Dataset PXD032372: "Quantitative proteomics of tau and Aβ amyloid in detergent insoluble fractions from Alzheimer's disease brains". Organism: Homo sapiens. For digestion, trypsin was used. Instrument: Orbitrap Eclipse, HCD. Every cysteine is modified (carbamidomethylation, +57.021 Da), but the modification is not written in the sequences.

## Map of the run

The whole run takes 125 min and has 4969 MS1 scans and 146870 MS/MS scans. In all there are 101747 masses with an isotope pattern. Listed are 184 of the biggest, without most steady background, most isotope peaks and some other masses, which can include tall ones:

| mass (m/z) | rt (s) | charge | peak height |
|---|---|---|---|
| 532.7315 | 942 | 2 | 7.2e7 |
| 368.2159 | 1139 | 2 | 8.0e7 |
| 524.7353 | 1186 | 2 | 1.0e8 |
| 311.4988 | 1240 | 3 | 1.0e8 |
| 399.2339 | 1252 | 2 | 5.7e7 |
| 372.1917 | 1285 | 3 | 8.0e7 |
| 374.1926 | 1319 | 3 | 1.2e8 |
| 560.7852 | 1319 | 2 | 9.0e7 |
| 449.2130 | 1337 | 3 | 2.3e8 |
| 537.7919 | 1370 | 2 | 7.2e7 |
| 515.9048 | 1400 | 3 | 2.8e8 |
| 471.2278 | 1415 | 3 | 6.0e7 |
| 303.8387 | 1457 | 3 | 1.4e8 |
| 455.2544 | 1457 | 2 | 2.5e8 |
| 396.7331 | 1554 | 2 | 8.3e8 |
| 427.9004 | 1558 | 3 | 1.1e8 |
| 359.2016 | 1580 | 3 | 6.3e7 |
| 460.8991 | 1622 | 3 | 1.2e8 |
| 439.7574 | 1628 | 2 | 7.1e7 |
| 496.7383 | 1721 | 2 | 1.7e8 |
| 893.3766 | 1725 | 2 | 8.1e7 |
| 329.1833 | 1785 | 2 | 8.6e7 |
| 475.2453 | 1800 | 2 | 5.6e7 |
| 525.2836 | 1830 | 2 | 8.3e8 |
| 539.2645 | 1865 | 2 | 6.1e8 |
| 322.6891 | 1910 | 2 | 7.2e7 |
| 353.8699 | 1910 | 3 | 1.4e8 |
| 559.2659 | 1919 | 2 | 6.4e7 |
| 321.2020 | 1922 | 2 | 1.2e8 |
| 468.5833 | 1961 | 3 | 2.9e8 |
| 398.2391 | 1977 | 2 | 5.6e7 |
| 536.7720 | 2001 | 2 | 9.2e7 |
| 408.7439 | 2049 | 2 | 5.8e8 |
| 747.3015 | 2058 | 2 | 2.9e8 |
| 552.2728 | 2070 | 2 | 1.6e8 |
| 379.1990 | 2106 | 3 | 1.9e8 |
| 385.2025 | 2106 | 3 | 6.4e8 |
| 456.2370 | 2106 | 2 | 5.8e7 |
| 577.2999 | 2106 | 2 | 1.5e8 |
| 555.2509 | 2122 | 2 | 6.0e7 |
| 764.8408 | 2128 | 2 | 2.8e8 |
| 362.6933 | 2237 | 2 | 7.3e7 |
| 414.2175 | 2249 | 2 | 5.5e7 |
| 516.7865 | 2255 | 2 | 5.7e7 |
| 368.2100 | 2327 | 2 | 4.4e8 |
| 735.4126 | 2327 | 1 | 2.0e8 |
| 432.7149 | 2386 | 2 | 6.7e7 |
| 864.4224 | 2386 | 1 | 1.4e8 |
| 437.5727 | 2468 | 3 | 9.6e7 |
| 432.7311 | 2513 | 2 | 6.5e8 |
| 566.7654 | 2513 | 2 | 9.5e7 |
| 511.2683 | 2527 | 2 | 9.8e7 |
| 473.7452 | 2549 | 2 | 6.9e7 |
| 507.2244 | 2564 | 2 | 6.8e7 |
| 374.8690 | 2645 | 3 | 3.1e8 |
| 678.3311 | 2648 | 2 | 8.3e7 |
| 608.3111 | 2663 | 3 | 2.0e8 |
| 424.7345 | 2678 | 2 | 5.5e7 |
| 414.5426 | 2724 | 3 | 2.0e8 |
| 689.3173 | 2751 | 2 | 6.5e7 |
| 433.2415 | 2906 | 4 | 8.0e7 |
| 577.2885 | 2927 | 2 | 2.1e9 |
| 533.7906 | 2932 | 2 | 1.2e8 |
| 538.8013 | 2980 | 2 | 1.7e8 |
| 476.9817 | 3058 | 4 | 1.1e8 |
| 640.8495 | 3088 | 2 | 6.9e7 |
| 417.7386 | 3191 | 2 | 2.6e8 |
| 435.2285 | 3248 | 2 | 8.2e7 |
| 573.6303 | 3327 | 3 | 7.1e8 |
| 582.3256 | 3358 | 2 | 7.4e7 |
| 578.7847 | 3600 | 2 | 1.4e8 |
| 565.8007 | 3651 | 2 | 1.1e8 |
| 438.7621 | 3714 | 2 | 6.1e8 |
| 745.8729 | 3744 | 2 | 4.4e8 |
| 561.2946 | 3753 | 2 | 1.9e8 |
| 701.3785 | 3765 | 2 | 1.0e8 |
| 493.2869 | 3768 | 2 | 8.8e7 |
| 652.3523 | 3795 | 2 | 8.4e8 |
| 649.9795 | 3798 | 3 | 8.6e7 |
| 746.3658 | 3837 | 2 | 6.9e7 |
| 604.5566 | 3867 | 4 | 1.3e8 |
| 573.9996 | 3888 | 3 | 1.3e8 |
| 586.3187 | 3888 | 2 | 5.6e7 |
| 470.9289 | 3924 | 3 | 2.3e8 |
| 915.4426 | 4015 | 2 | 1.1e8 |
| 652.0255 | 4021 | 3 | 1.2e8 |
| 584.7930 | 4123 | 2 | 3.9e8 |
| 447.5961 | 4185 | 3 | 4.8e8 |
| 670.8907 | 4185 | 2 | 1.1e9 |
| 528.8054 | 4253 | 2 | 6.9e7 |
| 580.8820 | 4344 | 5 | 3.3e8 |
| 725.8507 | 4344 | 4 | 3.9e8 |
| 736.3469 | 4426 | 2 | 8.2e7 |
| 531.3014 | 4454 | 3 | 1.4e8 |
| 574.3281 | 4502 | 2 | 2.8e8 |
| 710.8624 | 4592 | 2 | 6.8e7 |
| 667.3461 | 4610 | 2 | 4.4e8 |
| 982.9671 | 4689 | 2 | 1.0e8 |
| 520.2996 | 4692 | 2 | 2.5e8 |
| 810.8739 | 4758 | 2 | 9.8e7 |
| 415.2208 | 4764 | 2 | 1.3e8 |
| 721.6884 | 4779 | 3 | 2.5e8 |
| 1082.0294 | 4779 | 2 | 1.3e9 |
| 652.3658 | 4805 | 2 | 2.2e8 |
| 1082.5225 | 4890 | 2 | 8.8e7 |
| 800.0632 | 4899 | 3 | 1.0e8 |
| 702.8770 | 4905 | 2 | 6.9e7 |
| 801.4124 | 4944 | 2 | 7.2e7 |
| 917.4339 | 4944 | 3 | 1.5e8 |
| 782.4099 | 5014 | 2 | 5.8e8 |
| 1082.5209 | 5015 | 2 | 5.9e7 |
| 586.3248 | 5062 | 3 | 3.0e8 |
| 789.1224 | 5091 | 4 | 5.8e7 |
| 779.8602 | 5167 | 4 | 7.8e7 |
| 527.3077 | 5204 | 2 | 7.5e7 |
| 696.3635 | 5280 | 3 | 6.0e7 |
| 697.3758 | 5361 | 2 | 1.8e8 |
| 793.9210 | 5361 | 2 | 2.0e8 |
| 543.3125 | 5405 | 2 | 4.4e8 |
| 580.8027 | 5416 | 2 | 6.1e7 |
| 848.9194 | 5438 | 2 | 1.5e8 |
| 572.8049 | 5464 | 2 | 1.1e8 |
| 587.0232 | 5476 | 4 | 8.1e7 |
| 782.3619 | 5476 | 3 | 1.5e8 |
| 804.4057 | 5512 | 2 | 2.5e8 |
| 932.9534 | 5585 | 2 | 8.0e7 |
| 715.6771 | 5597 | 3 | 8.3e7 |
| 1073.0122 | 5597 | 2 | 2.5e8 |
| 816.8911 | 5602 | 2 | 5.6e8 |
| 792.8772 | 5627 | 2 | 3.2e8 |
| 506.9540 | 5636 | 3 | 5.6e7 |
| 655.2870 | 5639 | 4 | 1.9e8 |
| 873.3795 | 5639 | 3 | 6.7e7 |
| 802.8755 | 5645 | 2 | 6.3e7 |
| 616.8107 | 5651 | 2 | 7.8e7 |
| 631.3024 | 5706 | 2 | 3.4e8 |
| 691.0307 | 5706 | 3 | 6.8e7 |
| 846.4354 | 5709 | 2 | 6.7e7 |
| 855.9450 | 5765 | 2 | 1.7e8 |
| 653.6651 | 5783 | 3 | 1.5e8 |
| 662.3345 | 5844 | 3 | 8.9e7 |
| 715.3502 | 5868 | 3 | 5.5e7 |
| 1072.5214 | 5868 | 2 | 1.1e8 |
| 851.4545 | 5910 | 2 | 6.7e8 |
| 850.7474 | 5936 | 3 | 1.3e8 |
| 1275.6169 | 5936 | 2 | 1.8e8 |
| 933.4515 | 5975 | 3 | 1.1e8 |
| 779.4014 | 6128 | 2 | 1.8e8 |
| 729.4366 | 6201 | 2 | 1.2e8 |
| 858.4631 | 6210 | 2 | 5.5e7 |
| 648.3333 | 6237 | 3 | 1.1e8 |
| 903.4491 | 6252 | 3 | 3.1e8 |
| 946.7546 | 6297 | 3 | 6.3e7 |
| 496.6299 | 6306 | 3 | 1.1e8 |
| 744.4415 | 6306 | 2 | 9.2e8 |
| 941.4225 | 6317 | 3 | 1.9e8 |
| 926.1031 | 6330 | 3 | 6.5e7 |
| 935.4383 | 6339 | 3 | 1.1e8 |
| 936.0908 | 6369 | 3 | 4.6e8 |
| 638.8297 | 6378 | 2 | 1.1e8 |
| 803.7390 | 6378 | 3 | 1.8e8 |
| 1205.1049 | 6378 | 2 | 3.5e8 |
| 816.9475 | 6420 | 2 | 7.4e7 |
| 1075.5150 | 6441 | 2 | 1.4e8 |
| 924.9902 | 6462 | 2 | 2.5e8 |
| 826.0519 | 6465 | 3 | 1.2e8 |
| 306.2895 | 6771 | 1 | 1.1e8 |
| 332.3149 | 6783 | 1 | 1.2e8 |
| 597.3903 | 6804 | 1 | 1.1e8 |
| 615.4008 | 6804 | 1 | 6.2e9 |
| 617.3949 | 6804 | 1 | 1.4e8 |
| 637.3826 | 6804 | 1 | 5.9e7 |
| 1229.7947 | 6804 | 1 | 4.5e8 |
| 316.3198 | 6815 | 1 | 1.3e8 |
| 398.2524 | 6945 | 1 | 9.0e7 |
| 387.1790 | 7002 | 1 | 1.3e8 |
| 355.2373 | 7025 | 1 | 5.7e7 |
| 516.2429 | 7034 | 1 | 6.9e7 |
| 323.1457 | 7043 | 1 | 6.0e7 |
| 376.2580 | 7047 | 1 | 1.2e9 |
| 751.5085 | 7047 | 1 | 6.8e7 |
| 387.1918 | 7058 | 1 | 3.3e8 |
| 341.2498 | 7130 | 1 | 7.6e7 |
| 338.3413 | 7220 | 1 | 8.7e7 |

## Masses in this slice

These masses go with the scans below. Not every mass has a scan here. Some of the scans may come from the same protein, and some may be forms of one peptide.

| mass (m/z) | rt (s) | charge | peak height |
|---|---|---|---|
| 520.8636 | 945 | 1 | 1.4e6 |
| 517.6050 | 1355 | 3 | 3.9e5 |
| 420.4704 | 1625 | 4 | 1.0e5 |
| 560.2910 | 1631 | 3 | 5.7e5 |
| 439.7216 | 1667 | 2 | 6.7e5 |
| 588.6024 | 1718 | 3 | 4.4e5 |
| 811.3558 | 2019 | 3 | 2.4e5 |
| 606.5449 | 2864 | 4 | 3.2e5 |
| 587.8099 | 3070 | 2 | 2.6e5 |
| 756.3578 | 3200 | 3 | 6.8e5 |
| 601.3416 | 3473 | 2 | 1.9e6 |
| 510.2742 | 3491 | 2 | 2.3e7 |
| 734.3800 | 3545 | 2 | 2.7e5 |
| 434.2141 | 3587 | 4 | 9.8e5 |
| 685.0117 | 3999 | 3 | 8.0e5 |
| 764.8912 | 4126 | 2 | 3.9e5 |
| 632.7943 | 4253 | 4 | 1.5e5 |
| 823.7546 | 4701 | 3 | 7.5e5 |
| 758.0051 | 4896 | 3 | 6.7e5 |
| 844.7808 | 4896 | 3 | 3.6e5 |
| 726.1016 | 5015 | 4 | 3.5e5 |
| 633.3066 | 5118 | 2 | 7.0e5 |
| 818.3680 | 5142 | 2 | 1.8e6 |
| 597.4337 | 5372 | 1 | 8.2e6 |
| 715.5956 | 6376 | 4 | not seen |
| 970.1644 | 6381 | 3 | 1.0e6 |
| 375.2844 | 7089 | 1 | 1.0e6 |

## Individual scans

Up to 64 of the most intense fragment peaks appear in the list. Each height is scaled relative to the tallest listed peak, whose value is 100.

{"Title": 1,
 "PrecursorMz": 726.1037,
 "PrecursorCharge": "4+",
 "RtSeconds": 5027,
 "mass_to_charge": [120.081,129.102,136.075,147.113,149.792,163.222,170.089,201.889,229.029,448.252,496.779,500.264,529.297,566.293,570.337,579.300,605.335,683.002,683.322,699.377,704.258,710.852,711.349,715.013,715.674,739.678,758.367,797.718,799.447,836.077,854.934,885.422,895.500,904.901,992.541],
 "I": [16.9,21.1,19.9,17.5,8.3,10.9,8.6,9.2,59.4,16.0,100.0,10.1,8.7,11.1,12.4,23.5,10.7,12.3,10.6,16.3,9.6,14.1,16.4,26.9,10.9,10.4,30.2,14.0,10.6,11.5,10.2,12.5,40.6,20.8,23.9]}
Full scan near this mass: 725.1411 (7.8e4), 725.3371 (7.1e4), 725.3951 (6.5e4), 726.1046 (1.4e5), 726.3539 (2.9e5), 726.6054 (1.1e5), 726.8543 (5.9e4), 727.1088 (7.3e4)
Leading candidate: DFHGELALHSLAESDGETPPVEGLGAPR
Est. probability: 90%
Explained peaks:
m/z 120.081: imm. F
m/z 448.252: y9++
m/z 496.779: y10++
m/z 570.337: y6
m/z 699.377: y7
m/z 710.852: b13++
m/z 711.349: y21+++
m/z 895.500: y9
m/z 904.901: b17++
m/z 992.541: y10

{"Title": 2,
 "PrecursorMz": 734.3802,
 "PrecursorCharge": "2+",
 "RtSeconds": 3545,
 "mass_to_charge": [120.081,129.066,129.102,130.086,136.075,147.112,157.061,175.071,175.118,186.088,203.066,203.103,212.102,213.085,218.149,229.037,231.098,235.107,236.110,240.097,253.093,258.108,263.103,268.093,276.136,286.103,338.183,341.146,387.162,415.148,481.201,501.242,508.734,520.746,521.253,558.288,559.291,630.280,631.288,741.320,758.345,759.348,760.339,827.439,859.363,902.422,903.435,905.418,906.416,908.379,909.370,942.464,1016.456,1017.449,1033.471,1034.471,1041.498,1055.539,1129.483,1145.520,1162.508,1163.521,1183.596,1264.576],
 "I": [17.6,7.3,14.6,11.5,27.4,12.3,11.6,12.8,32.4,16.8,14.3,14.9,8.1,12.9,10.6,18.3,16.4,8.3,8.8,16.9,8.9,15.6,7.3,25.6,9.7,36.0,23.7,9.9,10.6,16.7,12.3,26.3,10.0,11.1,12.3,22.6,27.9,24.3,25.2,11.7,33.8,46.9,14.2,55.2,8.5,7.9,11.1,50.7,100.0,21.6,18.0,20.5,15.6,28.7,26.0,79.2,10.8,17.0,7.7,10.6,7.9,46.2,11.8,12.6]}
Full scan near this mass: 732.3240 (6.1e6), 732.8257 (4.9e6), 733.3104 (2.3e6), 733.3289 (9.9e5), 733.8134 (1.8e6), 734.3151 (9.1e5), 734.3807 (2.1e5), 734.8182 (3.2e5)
Leading candidate: GQVQLDPQALQDR
Est. probability: 90%
Explained peaks:
m/z 175.118: y1
m/z 186.088: b2
m/z 827.439: y7
m/z 942.464: y8
m/z 1055.539: y9
m/z 1183.596: y10
Likely also present: DSTEQFQEYYR, 2+, precursor 733.31. Ions: b2 203.066, y2 338.183, y3 501.242, y5 758.345, y6 905.418, y7 1033.471, y8 1162.508

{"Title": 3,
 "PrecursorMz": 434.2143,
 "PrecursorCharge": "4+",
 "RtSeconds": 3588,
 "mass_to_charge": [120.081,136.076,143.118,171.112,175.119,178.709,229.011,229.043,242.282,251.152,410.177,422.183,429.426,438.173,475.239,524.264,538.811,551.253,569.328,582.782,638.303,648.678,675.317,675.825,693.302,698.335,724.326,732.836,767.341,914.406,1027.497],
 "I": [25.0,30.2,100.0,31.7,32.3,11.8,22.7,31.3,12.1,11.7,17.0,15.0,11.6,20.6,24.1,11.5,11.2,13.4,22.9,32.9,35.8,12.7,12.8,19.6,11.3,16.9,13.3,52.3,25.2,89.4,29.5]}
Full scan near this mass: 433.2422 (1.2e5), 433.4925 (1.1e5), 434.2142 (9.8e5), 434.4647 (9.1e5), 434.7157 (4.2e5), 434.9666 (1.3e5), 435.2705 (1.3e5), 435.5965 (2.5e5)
Leading candidate: VAVDGQHLFEYYHR
Est. probability: 99%
Explained peaks:
m/z 120.081: imm. F
m/z 136.076: imm. Y
m/z 143.118: a2
m/z 171.112: b2
m/z 175.119: y1
m/z 251.152: internal-HL
m/z 438.173: internal-DGQH
m/z 475.239: y3
m/z 582.782: y8++
m/z 638.303: y4
m/z 675.317: y10++
m/z 675.825: y10++ isotope
m/z 724.326: y11-NH3++
m/z 732.836: y11++
m/z 767.341: y5
m/z 914.406: y6
m/z 1027.497: y7

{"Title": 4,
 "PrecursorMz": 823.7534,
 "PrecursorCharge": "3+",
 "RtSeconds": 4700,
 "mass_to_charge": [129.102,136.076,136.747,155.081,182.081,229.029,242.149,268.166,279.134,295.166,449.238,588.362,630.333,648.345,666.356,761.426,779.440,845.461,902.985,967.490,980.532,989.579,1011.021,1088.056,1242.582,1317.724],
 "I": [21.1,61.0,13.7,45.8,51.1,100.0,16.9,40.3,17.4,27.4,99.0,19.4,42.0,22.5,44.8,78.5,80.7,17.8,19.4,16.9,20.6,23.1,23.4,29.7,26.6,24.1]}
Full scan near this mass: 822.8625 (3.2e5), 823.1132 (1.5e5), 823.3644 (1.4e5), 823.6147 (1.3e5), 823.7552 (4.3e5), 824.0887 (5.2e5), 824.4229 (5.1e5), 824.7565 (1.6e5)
Leading candidate: LQTVHSIPLTINKEDDESPGLY
Est. probability: 90%
Explained peaks:
m/z 136.076: imm. Y
m/z 155.081: internal-PG
m/z 182.081: y1
m/z 242.149: b2
m/z 268.166: internal-PGL
m/z 295.166: y2
m/z 449.238: y4
m/z 648.345: b6-H2O
m/z 666.356: b6
m/z 761.426: b7-H2O
m/z 779.440: b7
m/z 845.461: b15++
m/z 902.985: b16++
m/z 967.490: b17++
m/z 989.579: b9
m/z 1011.021: b18++
m/z 1088.056: b20++

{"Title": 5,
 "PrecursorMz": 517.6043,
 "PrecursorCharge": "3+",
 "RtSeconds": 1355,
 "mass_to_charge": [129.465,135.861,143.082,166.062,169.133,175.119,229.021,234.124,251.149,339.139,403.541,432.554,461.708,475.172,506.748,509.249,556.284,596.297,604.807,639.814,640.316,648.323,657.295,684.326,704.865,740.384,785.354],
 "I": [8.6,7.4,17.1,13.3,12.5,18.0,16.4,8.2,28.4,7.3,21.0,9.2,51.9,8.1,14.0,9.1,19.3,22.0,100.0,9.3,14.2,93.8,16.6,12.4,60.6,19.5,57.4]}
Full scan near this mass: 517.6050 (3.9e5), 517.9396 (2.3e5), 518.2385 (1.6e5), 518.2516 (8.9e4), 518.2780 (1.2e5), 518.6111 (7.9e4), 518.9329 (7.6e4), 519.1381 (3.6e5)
Leading candidate: AALSPVQEHETGRR
Est. probability: 99%
Explained peaks:
m/z 143.082: b2
m/z 175.119: y1
m/z 432.554: y11+++
m/z 506.748: y8++
m/z 556.284: y9++
m/z 596.297: y10-NH3++
m/z 604.807: y10++
m/z 639.814: y11-NH3++
m/z 640.316: y11-NH3++ isotope
m/z 648.323: y11++
m/z 704.865: y12++
m/z 740.384: y13++

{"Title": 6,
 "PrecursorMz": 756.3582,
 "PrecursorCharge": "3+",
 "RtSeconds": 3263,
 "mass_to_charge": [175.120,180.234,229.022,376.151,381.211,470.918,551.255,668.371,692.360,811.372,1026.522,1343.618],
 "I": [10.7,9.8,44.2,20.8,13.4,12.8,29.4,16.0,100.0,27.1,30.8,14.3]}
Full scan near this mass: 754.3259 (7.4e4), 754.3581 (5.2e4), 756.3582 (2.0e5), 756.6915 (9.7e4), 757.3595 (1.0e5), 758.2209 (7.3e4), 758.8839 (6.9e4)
Leading candidate: HQDGLPYIDDSPSSSPHLSSK
Est. probability: 90%
Explained peaks:
m/z 551.255: b5
m/z 668.371: y6
m/z 811.372: b7
m/z 1026.522: y10

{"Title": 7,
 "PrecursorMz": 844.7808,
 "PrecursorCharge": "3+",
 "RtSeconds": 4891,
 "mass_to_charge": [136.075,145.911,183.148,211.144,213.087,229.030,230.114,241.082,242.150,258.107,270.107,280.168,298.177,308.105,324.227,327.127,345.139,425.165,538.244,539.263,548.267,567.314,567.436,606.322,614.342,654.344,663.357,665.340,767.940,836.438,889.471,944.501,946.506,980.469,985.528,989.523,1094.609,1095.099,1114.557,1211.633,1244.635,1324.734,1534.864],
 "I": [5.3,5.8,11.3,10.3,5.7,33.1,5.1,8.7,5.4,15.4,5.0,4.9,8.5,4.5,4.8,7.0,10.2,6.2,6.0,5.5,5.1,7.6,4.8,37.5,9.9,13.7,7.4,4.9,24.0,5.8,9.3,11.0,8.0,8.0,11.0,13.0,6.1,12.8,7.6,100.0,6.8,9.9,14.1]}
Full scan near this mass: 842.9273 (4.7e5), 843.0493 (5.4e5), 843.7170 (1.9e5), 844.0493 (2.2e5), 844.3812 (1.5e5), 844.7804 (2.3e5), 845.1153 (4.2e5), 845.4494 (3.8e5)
Leading candidate: QESPLSLGADPLLPEGASRPPVSSK
Est. probability: 90%
Explained peaks:
m/z 183.148: internal-PL-CO
m/z 211.144: internal-PL
m/z 213.087: internal-DP
m/z 230.114: a2
m/z 241.082: b2-NH3
m/z 242.150: internal-LGA
m/z 258.107: b2
m/z 298.177: internal-SPL
m/z 324.227: internal-PLL
m/z 327.127: b3-H2O
m/z 345.139: b3
m/z 425.165: b4-NH3
m/z 538.244: b5-NH3
m/z 606.322: y12++
m/z 614.342: y6
m/z 654.344: y13-NH3++
m/z 767.940: y15++
m/z 889.471: y18++
m/z 980.469: b10-H2O
m/z 985.528: y10
m/z 989.523: y20++
m/z 1094.609: y22++
m/z 1211.633: y12
m/z 1324.734: y13
m/z 1534.864: y15

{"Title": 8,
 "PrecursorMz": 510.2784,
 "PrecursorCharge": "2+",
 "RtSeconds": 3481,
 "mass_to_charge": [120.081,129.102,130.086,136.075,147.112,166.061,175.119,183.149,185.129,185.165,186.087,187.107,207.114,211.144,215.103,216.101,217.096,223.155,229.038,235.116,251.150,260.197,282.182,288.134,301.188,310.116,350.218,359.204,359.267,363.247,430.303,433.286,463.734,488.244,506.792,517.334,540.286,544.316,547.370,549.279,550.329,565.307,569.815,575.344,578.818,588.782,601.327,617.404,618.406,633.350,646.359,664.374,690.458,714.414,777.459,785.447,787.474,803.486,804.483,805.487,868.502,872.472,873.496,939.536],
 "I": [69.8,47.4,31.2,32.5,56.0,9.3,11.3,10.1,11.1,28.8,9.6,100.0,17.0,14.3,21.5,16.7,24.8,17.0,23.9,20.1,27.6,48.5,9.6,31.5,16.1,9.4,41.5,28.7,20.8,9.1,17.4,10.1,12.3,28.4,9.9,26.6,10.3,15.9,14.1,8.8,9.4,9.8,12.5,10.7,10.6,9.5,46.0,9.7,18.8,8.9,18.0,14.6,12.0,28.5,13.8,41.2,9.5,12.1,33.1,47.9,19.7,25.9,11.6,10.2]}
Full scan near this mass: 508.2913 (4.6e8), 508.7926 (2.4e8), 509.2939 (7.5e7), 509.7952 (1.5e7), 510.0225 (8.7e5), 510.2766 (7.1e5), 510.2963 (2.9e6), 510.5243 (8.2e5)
Leading candidate: FSALLEPSR
Est. probability: 99%
Explained peaks:
m/z 120.081: imm. F
m/z 175.119: y1
m/z 207.114: a2
m/z 217.096: b2-H2O
m/z 288.134: b3-H2O
m/z 359.204: y3
m/z 488.244: y4
m/z 601.327: y5
m/z 714.414: y6
m/z 785.447: y7
m/z 872.472: y8
Likely also present: VIHLSNLPHSGYSDSAVLK, 4+, precursor 510.02. Ions: y1 147.112, y2 260.197, b3 350.218, y3 359.267, y4 430.303, y5 517.334, b5 550.329, b6 664.374, b7 777.459

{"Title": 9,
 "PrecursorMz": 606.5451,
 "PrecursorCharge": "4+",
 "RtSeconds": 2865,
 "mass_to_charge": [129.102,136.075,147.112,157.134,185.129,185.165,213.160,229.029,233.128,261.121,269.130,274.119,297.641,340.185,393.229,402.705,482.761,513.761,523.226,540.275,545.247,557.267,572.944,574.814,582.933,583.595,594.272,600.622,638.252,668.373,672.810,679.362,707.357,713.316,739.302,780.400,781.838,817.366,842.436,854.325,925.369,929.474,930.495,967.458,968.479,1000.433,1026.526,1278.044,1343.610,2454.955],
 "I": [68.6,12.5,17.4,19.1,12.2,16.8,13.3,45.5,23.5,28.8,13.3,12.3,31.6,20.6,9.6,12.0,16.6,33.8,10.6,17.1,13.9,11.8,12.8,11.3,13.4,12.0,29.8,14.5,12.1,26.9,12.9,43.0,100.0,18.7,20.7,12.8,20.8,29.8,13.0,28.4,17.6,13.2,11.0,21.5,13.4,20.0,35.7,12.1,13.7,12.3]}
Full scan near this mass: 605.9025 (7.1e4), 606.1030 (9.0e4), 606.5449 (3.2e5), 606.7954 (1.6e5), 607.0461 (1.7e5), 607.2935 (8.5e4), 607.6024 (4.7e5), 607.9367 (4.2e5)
Against scan 6, the neutral mass is about 156.10 Da heavier. Shared peaks include that scan's y6 and y10. Moved by the same mass: scan 6's b5 to 707.357 (b6 here), b7 to 967.458 (b8 here).
Leading candidate: RHQDGLPYIDDSPSSSPHLSSK
Est. probability: 99%
Explained peaks:
m/z 129.102: y1-H2O
m/z 136.075: imm. Y
m/z 147.112: y1
m/z 269.130: b4++
m/z 297.641: b5++
m/z 402.705: b7++
m/z 513.761: y10++
m/z 572.944: y16+++
m/z 594.272: b5
m/z 668.373: y6
m/z 679.362: a6
m/z 707.357: b6
m/z 842.436: y8
m/z 929.474: y9
m/z 967.458: b8
m/z 1026.526: y10
m/z 1343.610: y13

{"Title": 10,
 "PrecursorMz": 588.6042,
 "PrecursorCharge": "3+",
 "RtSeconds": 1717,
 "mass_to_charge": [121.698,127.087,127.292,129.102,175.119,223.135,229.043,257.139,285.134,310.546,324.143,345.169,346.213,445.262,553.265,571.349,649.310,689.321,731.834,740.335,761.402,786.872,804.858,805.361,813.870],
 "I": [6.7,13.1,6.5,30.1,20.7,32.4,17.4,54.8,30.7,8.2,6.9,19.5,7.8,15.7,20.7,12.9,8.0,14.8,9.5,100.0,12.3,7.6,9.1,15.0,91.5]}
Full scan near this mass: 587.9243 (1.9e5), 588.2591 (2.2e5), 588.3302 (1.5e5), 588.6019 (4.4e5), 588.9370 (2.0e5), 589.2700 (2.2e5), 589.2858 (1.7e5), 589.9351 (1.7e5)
Leading candidate: HFGSTESITDEDGGRR
Est. probability: 90%
Explained peaks:
m/z 175.119: y1
m/z 223.135: y4++
m/z 257.139: a2
m/z 285.134: b2
m/z 324.143: b3-H2O
m/z 345.169: y6++
m/z 445.262: y4
m/z 553.265: y10++
m/z 740.335: y14++
m/z 804.858: y15-H2O++
m/z 805.361: y15-NH3++
m/z 813.870: y15++

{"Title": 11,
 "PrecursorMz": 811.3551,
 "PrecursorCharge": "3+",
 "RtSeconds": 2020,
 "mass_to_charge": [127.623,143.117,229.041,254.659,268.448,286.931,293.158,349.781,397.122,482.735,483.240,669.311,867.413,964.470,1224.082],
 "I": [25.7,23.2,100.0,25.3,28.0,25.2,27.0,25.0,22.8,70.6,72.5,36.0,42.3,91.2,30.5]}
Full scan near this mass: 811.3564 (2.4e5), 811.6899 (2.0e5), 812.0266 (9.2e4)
Leading candidate: SPSQNSQQSFDSSSPPTPQCHK isolated at M+1
Est. probability: 50%
Alternatives: SPSQN(deam)SQQSFDSSSPPTPQCHK, probability 5%
The extra dalton could be deamidation or an isotope peak.
Explained peaks under the best match:
m/z 482.735: y8++
m/z 483.240: y8++ isotope
m/z 669.311: y5
m/z 867.413: y7
m/z 964.470: y8

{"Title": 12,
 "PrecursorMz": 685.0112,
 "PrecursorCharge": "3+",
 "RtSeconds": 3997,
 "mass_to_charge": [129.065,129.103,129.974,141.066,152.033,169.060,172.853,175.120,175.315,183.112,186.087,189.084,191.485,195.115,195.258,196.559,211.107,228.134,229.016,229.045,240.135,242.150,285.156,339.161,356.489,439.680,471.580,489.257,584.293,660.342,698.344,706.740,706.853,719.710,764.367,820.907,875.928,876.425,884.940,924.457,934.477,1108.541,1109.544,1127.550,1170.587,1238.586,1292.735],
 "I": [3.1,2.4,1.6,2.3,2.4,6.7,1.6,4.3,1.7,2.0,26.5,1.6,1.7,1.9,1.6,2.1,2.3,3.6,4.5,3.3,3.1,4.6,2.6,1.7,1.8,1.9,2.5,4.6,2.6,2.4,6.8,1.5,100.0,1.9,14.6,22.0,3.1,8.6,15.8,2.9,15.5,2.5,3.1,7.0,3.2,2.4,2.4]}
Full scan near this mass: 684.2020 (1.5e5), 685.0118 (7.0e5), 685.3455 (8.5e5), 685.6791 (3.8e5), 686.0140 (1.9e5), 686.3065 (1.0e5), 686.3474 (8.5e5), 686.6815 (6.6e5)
Leading candidate: GQVQLDPQALQDRDWQR
Est. probability: 99%
Explained peaks:
m/z 169.060: b2-NH3
m/z 175.120: y1
m/z 186.087: b2
m/z 228.134: internal-QV
m/z 242.150: internal-QL
m/z 285.156: b3
m/z 489.257: y3
m/z 698.344: y11-NH3++
m/z 706.853: y11++
m/z 764.367: y12++
m/z 820.907: y13++
m/z 875.928: b15++
m/z 876.425: y14-NH3++
m/z 884.940: y14++
m/z 934.477: y15++

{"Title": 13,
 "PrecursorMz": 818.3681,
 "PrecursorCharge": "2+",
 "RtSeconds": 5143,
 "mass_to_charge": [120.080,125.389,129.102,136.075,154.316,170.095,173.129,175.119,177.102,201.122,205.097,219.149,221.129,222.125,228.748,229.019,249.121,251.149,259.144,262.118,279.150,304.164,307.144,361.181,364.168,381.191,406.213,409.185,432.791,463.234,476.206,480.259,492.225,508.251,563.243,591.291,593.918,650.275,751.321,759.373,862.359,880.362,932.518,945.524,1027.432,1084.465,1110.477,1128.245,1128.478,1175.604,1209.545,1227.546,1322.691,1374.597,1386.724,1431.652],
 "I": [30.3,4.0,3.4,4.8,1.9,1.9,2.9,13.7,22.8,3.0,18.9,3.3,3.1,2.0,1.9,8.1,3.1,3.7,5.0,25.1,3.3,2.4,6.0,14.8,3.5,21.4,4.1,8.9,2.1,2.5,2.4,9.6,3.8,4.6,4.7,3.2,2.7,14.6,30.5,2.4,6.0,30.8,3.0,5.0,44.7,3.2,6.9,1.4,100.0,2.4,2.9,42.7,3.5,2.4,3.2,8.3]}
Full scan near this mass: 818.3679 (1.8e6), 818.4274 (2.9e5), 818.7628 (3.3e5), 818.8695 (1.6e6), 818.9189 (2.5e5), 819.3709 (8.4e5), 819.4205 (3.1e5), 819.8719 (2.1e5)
Leading candidate: GFGFVTFETSSDADR
Est. probability: 99%
Explained peaks:
m/z 120.080: imm. F
m/z 173.129: internal-VT-CO
m/z 175.119: y1
m/z 177.102: a2
m/z 201.122: internal-VT
m/z 205.097: b2
m/z 221.129: internal-TF-CO
m/z 249.121: internal-TF
m/z 262.118: b3
m/z 304.164: internal-GFV
m/z 361.181: y3
m/z 381.191: a4
m/z 409.185: b4
m/z 476.206: y4
m/z 480.259: a5
m/z 508.251: b5
m/z 563.243: y5
m/z 591.291: b6-H2O
m/z 650.275: y6
m/z 751.321: y7
m/z 862.359: y8-H2O
m/z 880.362: y8
m/z 1027.432: y9
m/z 1110.477: y10-H2O
m/z 1128.478: y10
m/z 1209.545: y11-H2O
m/z 1227.546: y11
m/z 1374.597: y12
m/z 1431.652: y13

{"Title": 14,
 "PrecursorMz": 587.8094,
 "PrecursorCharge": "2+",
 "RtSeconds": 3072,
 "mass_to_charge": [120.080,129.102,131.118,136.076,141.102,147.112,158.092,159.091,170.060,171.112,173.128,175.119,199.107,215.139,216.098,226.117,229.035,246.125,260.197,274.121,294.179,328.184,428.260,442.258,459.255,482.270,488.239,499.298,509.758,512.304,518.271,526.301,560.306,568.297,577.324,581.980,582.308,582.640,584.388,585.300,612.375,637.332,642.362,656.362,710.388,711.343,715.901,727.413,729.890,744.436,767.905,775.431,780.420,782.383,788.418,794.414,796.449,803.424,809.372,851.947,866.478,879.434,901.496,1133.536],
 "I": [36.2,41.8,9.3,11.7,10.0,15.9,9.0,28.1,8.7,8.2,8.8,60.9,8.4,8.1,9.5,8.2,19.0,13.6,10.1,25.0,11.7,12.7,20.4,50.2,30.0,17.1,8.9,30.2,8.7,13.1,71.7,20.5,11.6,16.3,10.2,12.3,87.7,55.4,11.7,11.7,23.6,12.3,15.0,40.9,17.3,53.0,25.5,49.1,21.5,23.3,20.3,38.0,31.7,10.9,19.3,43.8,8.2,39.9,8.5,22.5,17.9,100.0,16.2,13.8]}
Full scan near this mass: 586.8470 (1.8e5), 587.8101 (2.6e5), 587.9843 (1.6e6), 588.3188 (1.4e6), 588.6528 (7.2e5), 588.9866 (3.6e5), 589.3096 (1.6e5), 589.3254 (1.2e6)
Leading candidate: LCIEVTPQSK
Est. probability: 80%
Explained peaks:
m/z 129.102: y1-H2O
m/z 147.112: y1
m/z 246.125: a2
m/z 274.121: b2
m/z 459.255: y4
m/z 560.306: y5
m/z 788.418: y7
m/z 901.496: y8
Likely also present: RASALIDRPAPYFER, 3+, precursor 587.98. Ions: y1 175.119, b5 499.298, y5 711.343, y6 782.383, y7 879.434

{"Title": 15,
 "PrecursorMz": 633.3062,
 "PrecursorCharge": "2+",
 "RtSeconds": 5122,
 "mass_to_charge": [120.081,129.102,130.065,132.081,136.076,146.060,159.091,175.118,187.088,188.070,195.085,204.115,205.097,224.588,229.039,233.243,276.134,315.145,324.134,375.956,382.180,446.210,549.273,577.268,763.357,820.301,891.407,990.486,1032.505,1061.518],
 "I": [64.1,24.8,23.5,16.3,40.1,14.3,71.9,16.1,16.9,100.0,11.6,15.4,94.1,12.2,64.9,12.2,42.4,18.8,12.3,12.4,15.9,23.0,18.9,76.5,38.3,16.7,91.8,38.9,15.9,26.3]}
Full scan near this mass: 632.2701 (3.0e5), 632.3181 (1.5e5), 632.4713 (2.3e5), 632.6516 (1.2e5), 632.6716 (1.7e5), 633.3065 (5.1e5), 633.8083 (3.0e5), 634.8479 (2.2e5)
Leading candidate: GHEGPVWQVAW
Est. probability: 99%
Explained peaks:
m/z 159.091: imm. W
m/z 187.088: y1-H2O
m/z 195.085: b2
m/z 205.097: y1
m/z 276.134: y2
m/z 315.145: internal-WQ
m/z 324.134: b3
m/z 382.180: b7++
m/z 446.210: b8++
m/z 577.268: b6
m/z 763.357: b7
m/z 891.407: b8
m/z 990.486: b9
m/z 1061.518: b10

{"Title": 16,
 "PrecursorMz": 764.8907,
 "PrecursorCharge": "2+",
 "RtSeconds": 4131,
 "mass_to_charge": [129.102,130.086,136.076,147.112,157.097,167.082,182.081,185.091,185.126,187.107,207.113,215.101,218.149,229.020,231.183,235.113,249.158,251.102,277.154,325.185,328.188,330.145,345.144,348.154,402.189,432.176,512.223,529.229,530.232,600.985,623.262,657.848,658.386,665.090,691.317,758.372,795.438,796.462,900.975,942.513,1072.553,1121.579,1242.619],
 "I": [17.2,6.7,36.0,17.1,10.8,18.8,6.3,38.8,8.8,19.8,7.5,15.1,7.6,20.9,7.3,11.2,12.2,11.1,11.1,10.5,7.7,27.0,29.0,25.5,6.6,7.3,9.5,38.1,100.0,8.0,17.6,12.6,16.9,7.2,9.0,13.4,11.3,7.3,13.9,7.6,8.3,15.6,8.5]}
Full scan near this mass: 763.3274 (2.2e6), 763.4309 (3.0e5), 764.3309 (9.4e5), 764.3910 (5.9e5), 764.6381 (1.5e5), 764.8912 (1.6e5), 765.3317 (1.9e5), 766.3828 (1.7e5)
Leading candidate: unidentified

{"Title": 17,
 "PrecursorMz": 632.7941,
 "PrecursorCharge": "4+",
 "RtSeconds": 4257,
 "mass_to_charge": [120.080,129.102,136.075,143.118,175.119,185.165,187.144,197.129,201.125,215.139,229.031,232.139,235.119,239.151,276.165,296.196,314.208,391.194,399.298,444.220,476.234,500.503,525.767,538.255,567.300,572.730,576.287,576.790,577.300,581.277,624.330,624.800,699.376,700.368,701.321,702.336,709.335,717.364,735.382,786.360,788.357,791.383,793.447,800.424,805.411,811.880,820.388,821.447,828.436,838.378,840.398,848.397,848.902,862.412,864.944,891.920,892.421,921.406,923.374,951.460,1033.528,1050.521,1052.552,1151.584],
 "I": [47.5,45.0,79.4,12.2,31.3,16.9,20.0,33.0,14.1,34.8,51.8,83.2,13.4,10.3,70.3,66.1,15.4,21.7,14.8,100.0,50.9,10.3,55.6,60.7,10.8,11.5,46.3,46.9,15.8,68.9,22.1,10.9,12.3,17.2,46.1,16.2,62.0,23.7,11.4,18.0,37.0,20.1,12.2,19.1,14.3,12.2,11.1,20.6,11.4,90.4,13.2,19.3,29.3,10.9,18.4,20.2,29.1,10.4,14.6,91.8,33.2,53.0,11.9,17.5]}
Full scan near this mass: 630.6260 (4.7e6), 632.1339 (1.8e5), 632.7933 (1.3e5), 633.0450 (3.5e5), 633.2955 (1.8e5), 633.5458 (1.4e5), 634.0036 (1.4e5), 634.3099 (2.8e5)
Leading candidate: QKAEFIPHLESEDDTSYFDTR
Est. probability: 90%
Explained peaks:
m/z 120.080: b2-H2O++
m/z 136.075: imm. Y
m/z 175.119: y1
m/z 239.151: b2-H2O
m/z 276.165: y2
m/z 391.194: y3
m/z 538.255: y4
m/z 699.376: b6-H2O
m/z 700.368: b6-NH3
m/z 701.321: y5
m/z 788.357: y6
m/z 811.880: b14-NH3++
m/z 820.388: b14++

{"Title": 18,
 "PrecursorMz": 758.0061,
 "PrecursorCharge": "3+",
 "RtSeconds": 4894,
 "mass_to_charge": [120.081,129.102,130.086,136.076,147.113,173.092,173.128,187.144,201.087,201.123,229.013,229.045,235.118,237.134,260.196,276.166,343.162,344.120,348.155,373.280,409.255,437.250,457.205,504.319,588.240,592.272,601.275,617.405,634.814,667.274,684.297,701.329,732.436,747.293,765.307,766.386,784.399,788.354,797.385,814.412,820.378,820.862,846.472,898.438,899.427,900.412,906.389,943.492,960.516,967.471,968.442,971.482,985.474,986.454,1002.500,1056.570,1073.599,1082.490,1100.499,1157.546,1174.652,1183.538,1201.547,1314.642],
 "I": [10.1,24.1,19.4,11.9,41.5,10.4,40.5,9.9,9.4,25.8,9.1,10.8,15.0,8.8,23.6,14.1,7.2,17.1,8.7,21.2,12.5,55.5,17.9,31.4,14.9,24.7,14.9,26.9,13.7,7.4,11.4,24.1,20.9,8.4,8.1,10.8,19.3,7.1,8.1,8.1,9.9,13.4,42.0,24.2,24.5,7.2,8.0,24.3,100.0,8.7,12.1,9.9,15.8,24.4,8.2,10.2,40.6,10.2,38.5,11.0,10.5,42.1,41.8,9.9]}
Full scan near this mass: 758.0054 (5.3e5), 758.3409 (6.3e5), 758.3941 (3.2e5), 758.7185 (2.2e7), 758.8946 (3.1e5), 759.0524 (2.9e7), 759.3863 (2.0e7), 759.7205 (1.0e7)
Against scan 17, this peptide measures about 256.15 Da lighter. Shared peaks include scan 17's y2, y5 and y6.
Leading candidate: AEFIPHLESEDDTSYFDTR
Est. probability: 90%
Explained peaks:
m/z 120.081: imm. F
m/z 136.076: imm. Y
m/z 173.092: a2
m/z 201.087: b2
m/z 276.166: y2
m/z 348.155: b3
m/z 684.297: y5-NH3
m/z 701.329: y5
m/z 788.354: y6
m/z 906.389: y15++

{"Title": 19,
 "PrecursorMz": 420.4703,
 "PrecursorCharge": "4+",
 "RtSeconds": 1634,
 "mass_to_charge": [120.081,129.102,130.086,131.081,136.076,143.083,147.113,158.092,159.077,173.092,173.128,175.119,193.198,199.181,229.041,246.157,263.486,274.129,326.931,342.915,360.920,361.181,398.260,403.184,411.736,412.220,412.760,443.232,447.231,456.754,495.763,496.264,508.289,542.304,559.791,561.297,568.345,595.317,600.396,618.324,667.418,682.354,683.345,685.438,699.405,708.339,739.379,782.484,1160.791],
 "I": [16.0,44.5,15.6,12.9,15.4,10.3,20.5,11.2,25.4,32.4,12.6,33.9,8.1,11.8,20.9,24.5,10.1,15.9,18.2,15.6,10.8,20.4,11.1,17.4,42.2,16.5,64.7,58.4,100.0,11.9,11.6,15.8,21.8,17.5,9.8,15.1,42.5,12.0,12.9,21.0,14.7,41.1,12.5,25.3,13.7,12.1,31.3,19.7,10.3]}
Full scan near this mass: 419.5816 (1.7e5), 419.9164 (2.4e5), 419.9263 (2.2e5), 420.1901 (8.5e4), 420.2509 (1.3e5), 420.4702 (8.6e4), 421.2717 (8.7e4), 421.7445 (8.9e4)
Leading candidate: RPPRPSSDPAGSLDAR
Est. probability: 90%
Explained peaks:
m/z 158.092: y1-NH3
m/z 175.119: y1
m/z 246.157: y2
m/z 361.181: y3
m/z 447.231: b8++
m/z 495.763: b9++
m/z 559.791: b11++
m/z 561.297: y5
m/z 618.324: y6
Likely also present: TGSSFSVR, 2+, precursor 420.71. Ions: b2 159.077, y4 508.289, y5 595.317, y6 682.354, y7 739.379

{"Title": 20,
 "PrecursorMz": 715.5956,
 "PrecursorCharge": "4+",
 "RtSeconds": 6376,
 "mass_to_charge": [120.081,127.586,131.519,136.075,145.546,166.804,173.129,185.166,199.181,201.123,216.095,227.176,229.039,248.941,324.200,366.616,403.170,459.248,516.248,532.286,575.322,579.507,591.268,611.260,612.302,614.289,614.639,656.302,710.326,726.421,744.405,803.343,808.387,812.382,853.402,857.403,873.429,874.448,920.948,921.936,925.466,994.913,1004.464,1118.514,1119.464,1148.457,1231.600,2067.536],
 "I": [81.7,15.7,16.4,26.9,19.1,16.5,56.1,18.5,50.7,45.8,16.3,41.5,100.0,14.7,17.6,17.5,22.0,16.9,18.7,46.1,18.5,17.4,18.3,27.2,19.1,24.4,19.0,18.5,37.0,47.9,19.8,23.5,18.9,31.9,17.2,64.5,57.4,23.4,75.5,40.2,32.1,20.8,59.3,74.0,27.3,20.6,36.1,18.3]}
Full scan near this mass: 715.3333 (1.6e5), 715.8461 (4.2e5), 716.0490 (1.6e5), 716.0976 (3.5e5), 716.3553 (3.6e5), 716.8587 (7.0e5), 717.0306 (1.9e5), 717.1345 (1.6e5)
Leading candidate: LLECLEFNPEEFYHLLEAAEGHAK
Est. probability: 90%
Explained peaks:
m/z 120.081: imm. F
m/z 136.075: imm. Y
m/z 199.181: a2
m/z 201.123: y2-NH3
m/z 227.176: b2
m/z 516.248: b4
m/z 612.302: y6
m/z 614.289: y16+++
m/z 812.382: y8
m/z 920.948: y16++
m/z 925.466: y9

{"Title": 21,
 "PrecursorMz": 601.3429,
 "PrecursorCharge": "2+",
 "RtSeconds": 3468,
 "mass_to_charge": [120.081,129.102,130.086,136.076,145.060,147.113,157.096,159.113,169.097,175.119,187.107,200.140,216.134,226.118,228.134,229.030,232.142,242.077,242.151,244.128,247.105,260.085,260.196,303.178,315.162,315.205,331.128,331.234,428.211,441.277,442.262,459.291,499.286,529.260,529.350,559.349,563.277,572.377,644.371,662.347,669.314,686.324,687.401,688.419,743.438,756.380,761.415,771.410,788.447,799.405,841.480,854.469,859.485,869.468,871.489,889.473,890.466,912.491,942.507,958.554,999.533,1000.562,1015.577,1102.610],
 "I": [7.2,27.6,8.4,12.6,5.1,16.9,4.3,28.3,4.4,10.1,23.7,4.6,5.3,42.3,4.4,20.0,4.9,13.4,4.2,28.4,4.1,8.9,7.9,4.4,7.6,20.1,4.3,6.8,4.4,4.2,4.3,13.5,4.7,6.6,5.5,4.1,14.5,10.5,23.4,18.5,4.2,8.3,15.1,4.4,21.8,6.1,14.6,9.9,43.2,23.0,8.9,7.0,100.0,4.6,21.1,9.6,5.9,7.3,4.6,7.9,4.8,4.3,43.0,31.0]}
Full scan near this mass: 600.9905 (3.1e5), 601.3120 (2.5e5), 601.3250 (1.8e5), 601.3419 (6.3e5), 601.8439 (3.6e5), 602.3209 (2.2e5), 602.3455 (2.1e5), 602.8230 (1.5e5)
Leading candidate: VSGVATDIQALK
Est. probability: 99%
Explained peaks:
m/z 129.102: y1-H2O
m/z 130.086: y1-NH3
m/z 145.060: internal-SG
m/z 147.113: y1
m/z 157.096: internal-GV
m/z 159.113: a2
m/z 169.097: b2-H2O
m/z 187.107: b2
m/z 216.134: a3
m/z 226.118: b3-H2O
m/z 228.134: internal-GVA
m/z 242.151: internal-IQ
m/z 244.128: b3
m/z 260.196: y2
m/z 331.234: y3
m/z 428.211: internal-DIQA
m/z 442.262: y4-NH3
m/z 459.291: y4
m/z 499.286: y10-H2O++
m/z 572.377: y5
m/z 687.401: y6
m/z 788.447: y7
m/z 841.480: y8-H2O
m/z 859.485: y8
m/z 958.554: y9
m/z 1015.577: y10
m/z 1102.610: y11
Likely also present: NRPSSGSLIQVVTTEGR, 3+, precursor 600.99. Ions: y1 175.119, y2 232.142, y5 563.277, y6 662.347, b7 686.324, y7 761.415, b8 799.405, y8 889.473, b9 912.491

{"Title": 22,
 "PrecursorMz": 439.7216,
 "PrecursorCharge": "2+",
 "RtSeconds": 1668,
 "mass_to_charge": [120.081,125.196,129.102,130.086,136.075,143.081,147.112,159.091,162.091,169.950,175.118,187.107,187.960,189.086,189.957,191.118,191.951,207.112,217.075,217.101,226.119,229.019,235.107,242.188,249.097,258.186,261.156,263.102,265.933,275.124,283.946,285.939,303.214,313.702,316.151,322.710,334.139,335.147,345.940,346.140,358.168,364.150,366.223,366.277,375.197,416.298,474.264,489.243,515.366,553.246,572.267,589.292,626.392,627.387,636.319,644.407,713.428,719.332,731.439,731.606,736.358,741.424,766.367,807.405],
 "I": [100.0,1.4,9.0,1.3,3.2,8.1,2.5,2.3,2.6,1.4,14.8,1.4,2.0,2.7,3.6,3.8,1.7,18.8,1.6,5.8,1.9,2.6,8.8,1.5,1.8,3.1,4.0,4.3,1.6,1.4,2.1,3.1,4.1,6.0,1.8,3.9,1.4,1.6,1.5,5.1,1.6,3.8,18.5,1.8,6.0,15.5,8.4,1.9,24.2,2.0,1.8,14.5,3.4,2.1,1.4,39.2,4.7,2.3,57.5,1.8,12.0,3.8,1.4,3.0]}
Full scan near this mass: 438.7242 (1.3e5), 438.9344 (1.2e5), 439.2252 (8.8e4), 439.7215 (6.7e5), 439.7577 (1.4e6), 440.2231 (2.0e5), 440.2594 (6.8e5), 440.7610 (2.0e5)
Leading candidate: AAFDVNNK
Est. probability: 99%
Explained peaks:
m/z 120.081: imm. F
m/z 129.102: y1-H2O
m/z 130.086: y1-NH3
m/z 143.081: b2
m/z 147.112: y1
m/z 261.156: y2
m/z 334.139: internal-AFD
m/z 358.168: y3-NH3
m/z 375.197: y3
m/z 474.264: y4
m/z 572.267: y5-NH3
m/z 589.292: y5
m/z 719.332: y6-NH3
m/z 736.358: y6
m/z 807.405: y7
Likely also present: FSEVLKR, 2+, precursor 439.76. Ions: y1 175.118, b2 235.107, y2 303.214, b3 364.150, y3 416.298, y4 515.366, y5 644.407, y6 731.439

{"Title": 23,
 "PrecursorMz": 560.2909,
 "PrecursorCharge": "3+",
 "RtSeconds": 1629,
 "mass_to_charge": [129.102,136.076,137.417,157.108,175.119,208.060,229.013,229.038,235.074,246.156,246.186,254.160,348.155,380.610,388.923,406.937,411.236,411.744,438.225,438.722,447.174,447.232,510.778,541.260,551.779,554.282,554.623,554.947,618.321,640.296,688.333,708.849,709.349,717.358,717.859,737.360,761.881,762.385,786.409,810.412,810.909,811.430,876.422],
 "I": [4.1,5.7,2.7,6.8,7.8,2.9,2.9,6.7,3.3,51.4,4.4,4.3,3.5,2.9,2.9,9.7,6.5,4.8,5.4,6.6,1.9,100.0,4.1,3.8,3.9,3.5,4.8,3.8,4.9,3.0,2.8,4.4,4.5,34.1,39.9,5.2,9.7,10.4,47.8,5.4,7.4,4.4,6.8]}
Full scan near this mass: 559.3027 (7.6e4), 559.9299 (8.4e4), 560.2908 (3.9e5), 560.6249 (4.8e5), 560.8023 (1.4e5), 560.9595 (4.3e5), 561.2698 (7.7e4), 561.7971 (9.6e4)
Same neutral mass as scan 19, at another charge and at about the same time. Recurring here: scan 19's b8++, y1, y2 and y6.
Leading candidate: RPPRPSSDPAGSLDAR
Est. probability: 90%
Explained peaks:
m/z 157.108: y1-H2O
m/z 175.119: y1
m/z 246.156: y2
m/z 254.160: b2
m/z 438.225: b8-H2O++
m/z 438.722: b8-NH3++
m/z 447.232: b8++
m/z 541.260: internal-PAGSLD
m/z 554.282: p-H2O+++
m/z 618.321: y6
m/z 708.849: b14-NH3++
m/z 709.349: b14-NH3++ isotope
m/z 717.358: b14++
m/z 717.859: b14++ isotope
m/z 761.881: y15++
m/z 762.385: y15++ isotope
m/z 786.409: y8
m/z 876.422: b8-NH3

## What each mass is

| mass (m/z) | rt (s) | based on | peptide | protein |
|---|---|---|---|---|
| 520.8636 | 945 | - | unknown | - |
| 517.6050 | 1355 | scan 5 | AALSPVQEHETGRR | MAST1 |
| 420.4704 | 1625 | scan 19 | RPPRPSSDPAGSLDAR | MAST1 |
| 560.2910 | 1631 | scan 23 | RPPRPSSDPAGSLDAR | MAST1 |
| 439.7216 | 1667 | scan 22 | AAFDVNNK | BCR |
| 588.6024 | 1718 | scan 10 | HFGSTESITDEDGGRR | MAST1 |
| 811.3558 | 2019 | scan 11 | SPSQNSQQSFDSSSPPTPQCHK isolated at M+1 (uncertain) | BCR, if the peptide is right |
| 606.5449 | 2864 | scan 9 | RHQDGLPYIDDSPSSSPHLSSK | BCR |
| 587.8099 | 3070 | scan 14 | LCIEVTPQSK (uncertain) | ABCE1, if the peptide is right |
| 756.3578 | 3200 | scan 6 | HQDGLPYIDDSPSSSPHLSSK | BCR |
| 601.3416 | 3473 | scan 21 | VSGVATDIQALK | BCR |
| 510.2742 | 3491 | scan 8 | FSALLEPSR | MAST1 |
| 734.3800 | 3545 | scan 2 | GQVQLDPQALQDR | BCR |
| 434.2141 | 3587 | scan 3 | VAVDGQHLFEYYHR | LGALS9 |
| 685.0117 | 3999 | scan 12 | GQVQLDPQALQDRDWQR | BCR |
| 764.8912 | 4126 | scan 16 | unknown | - |
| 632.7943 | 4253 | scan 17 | QKAEFIPHLESEDDTSYFDTR | MAST1 |
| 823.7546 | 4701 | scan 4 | LQTVHSIPLTINKEDDESPGLY | BCR |
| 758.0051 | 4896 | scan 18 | AEFIPHLESEDDTSYFDTR | MAST1 |
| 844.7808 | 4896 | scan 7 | QESPLSLGADPLLPEGASRPPVSSK | MAST1 |
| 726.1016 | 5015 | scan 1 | DFHGELALHSLAESDGETPPVEGLGAPR | MAST1 |
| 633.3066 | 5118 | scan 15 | GHEGPVWQVAW | SEC13 |
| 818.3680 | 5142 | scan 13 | GFGFVTFETSSDADR | RBFOX3 |
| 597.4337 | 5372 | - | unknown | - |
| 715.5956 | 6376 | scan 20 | LLECLEFNPEEFYHLLEAAEGHAK | MAST1 |
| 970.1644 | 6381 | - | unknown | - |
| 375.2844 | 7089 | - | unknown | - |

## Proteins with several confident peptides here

- Scans 1, 5, 7, 8, 10, 17, 18, 19, 20 and 23: 9 peptides of Microtubule-associated serine/threonine-protein kinase 1 (MAST1, Q9Y2H9). These scans cover residues 136-151, 288-311, 658-678, 798-806, 821-836, 1297-1324, 1334-1358 and 1410-1423 of its 1570 residues.
- Scans 2, 4, 6, 9, 12, 21 and 22: 7 peptides of Breakpoint cluster region protein (BCR, P11274). These scans cover residues 448-469, 889-910, 1001-1017 and 1091-1110 of its 1271 residues. Scan 11 may belong here too.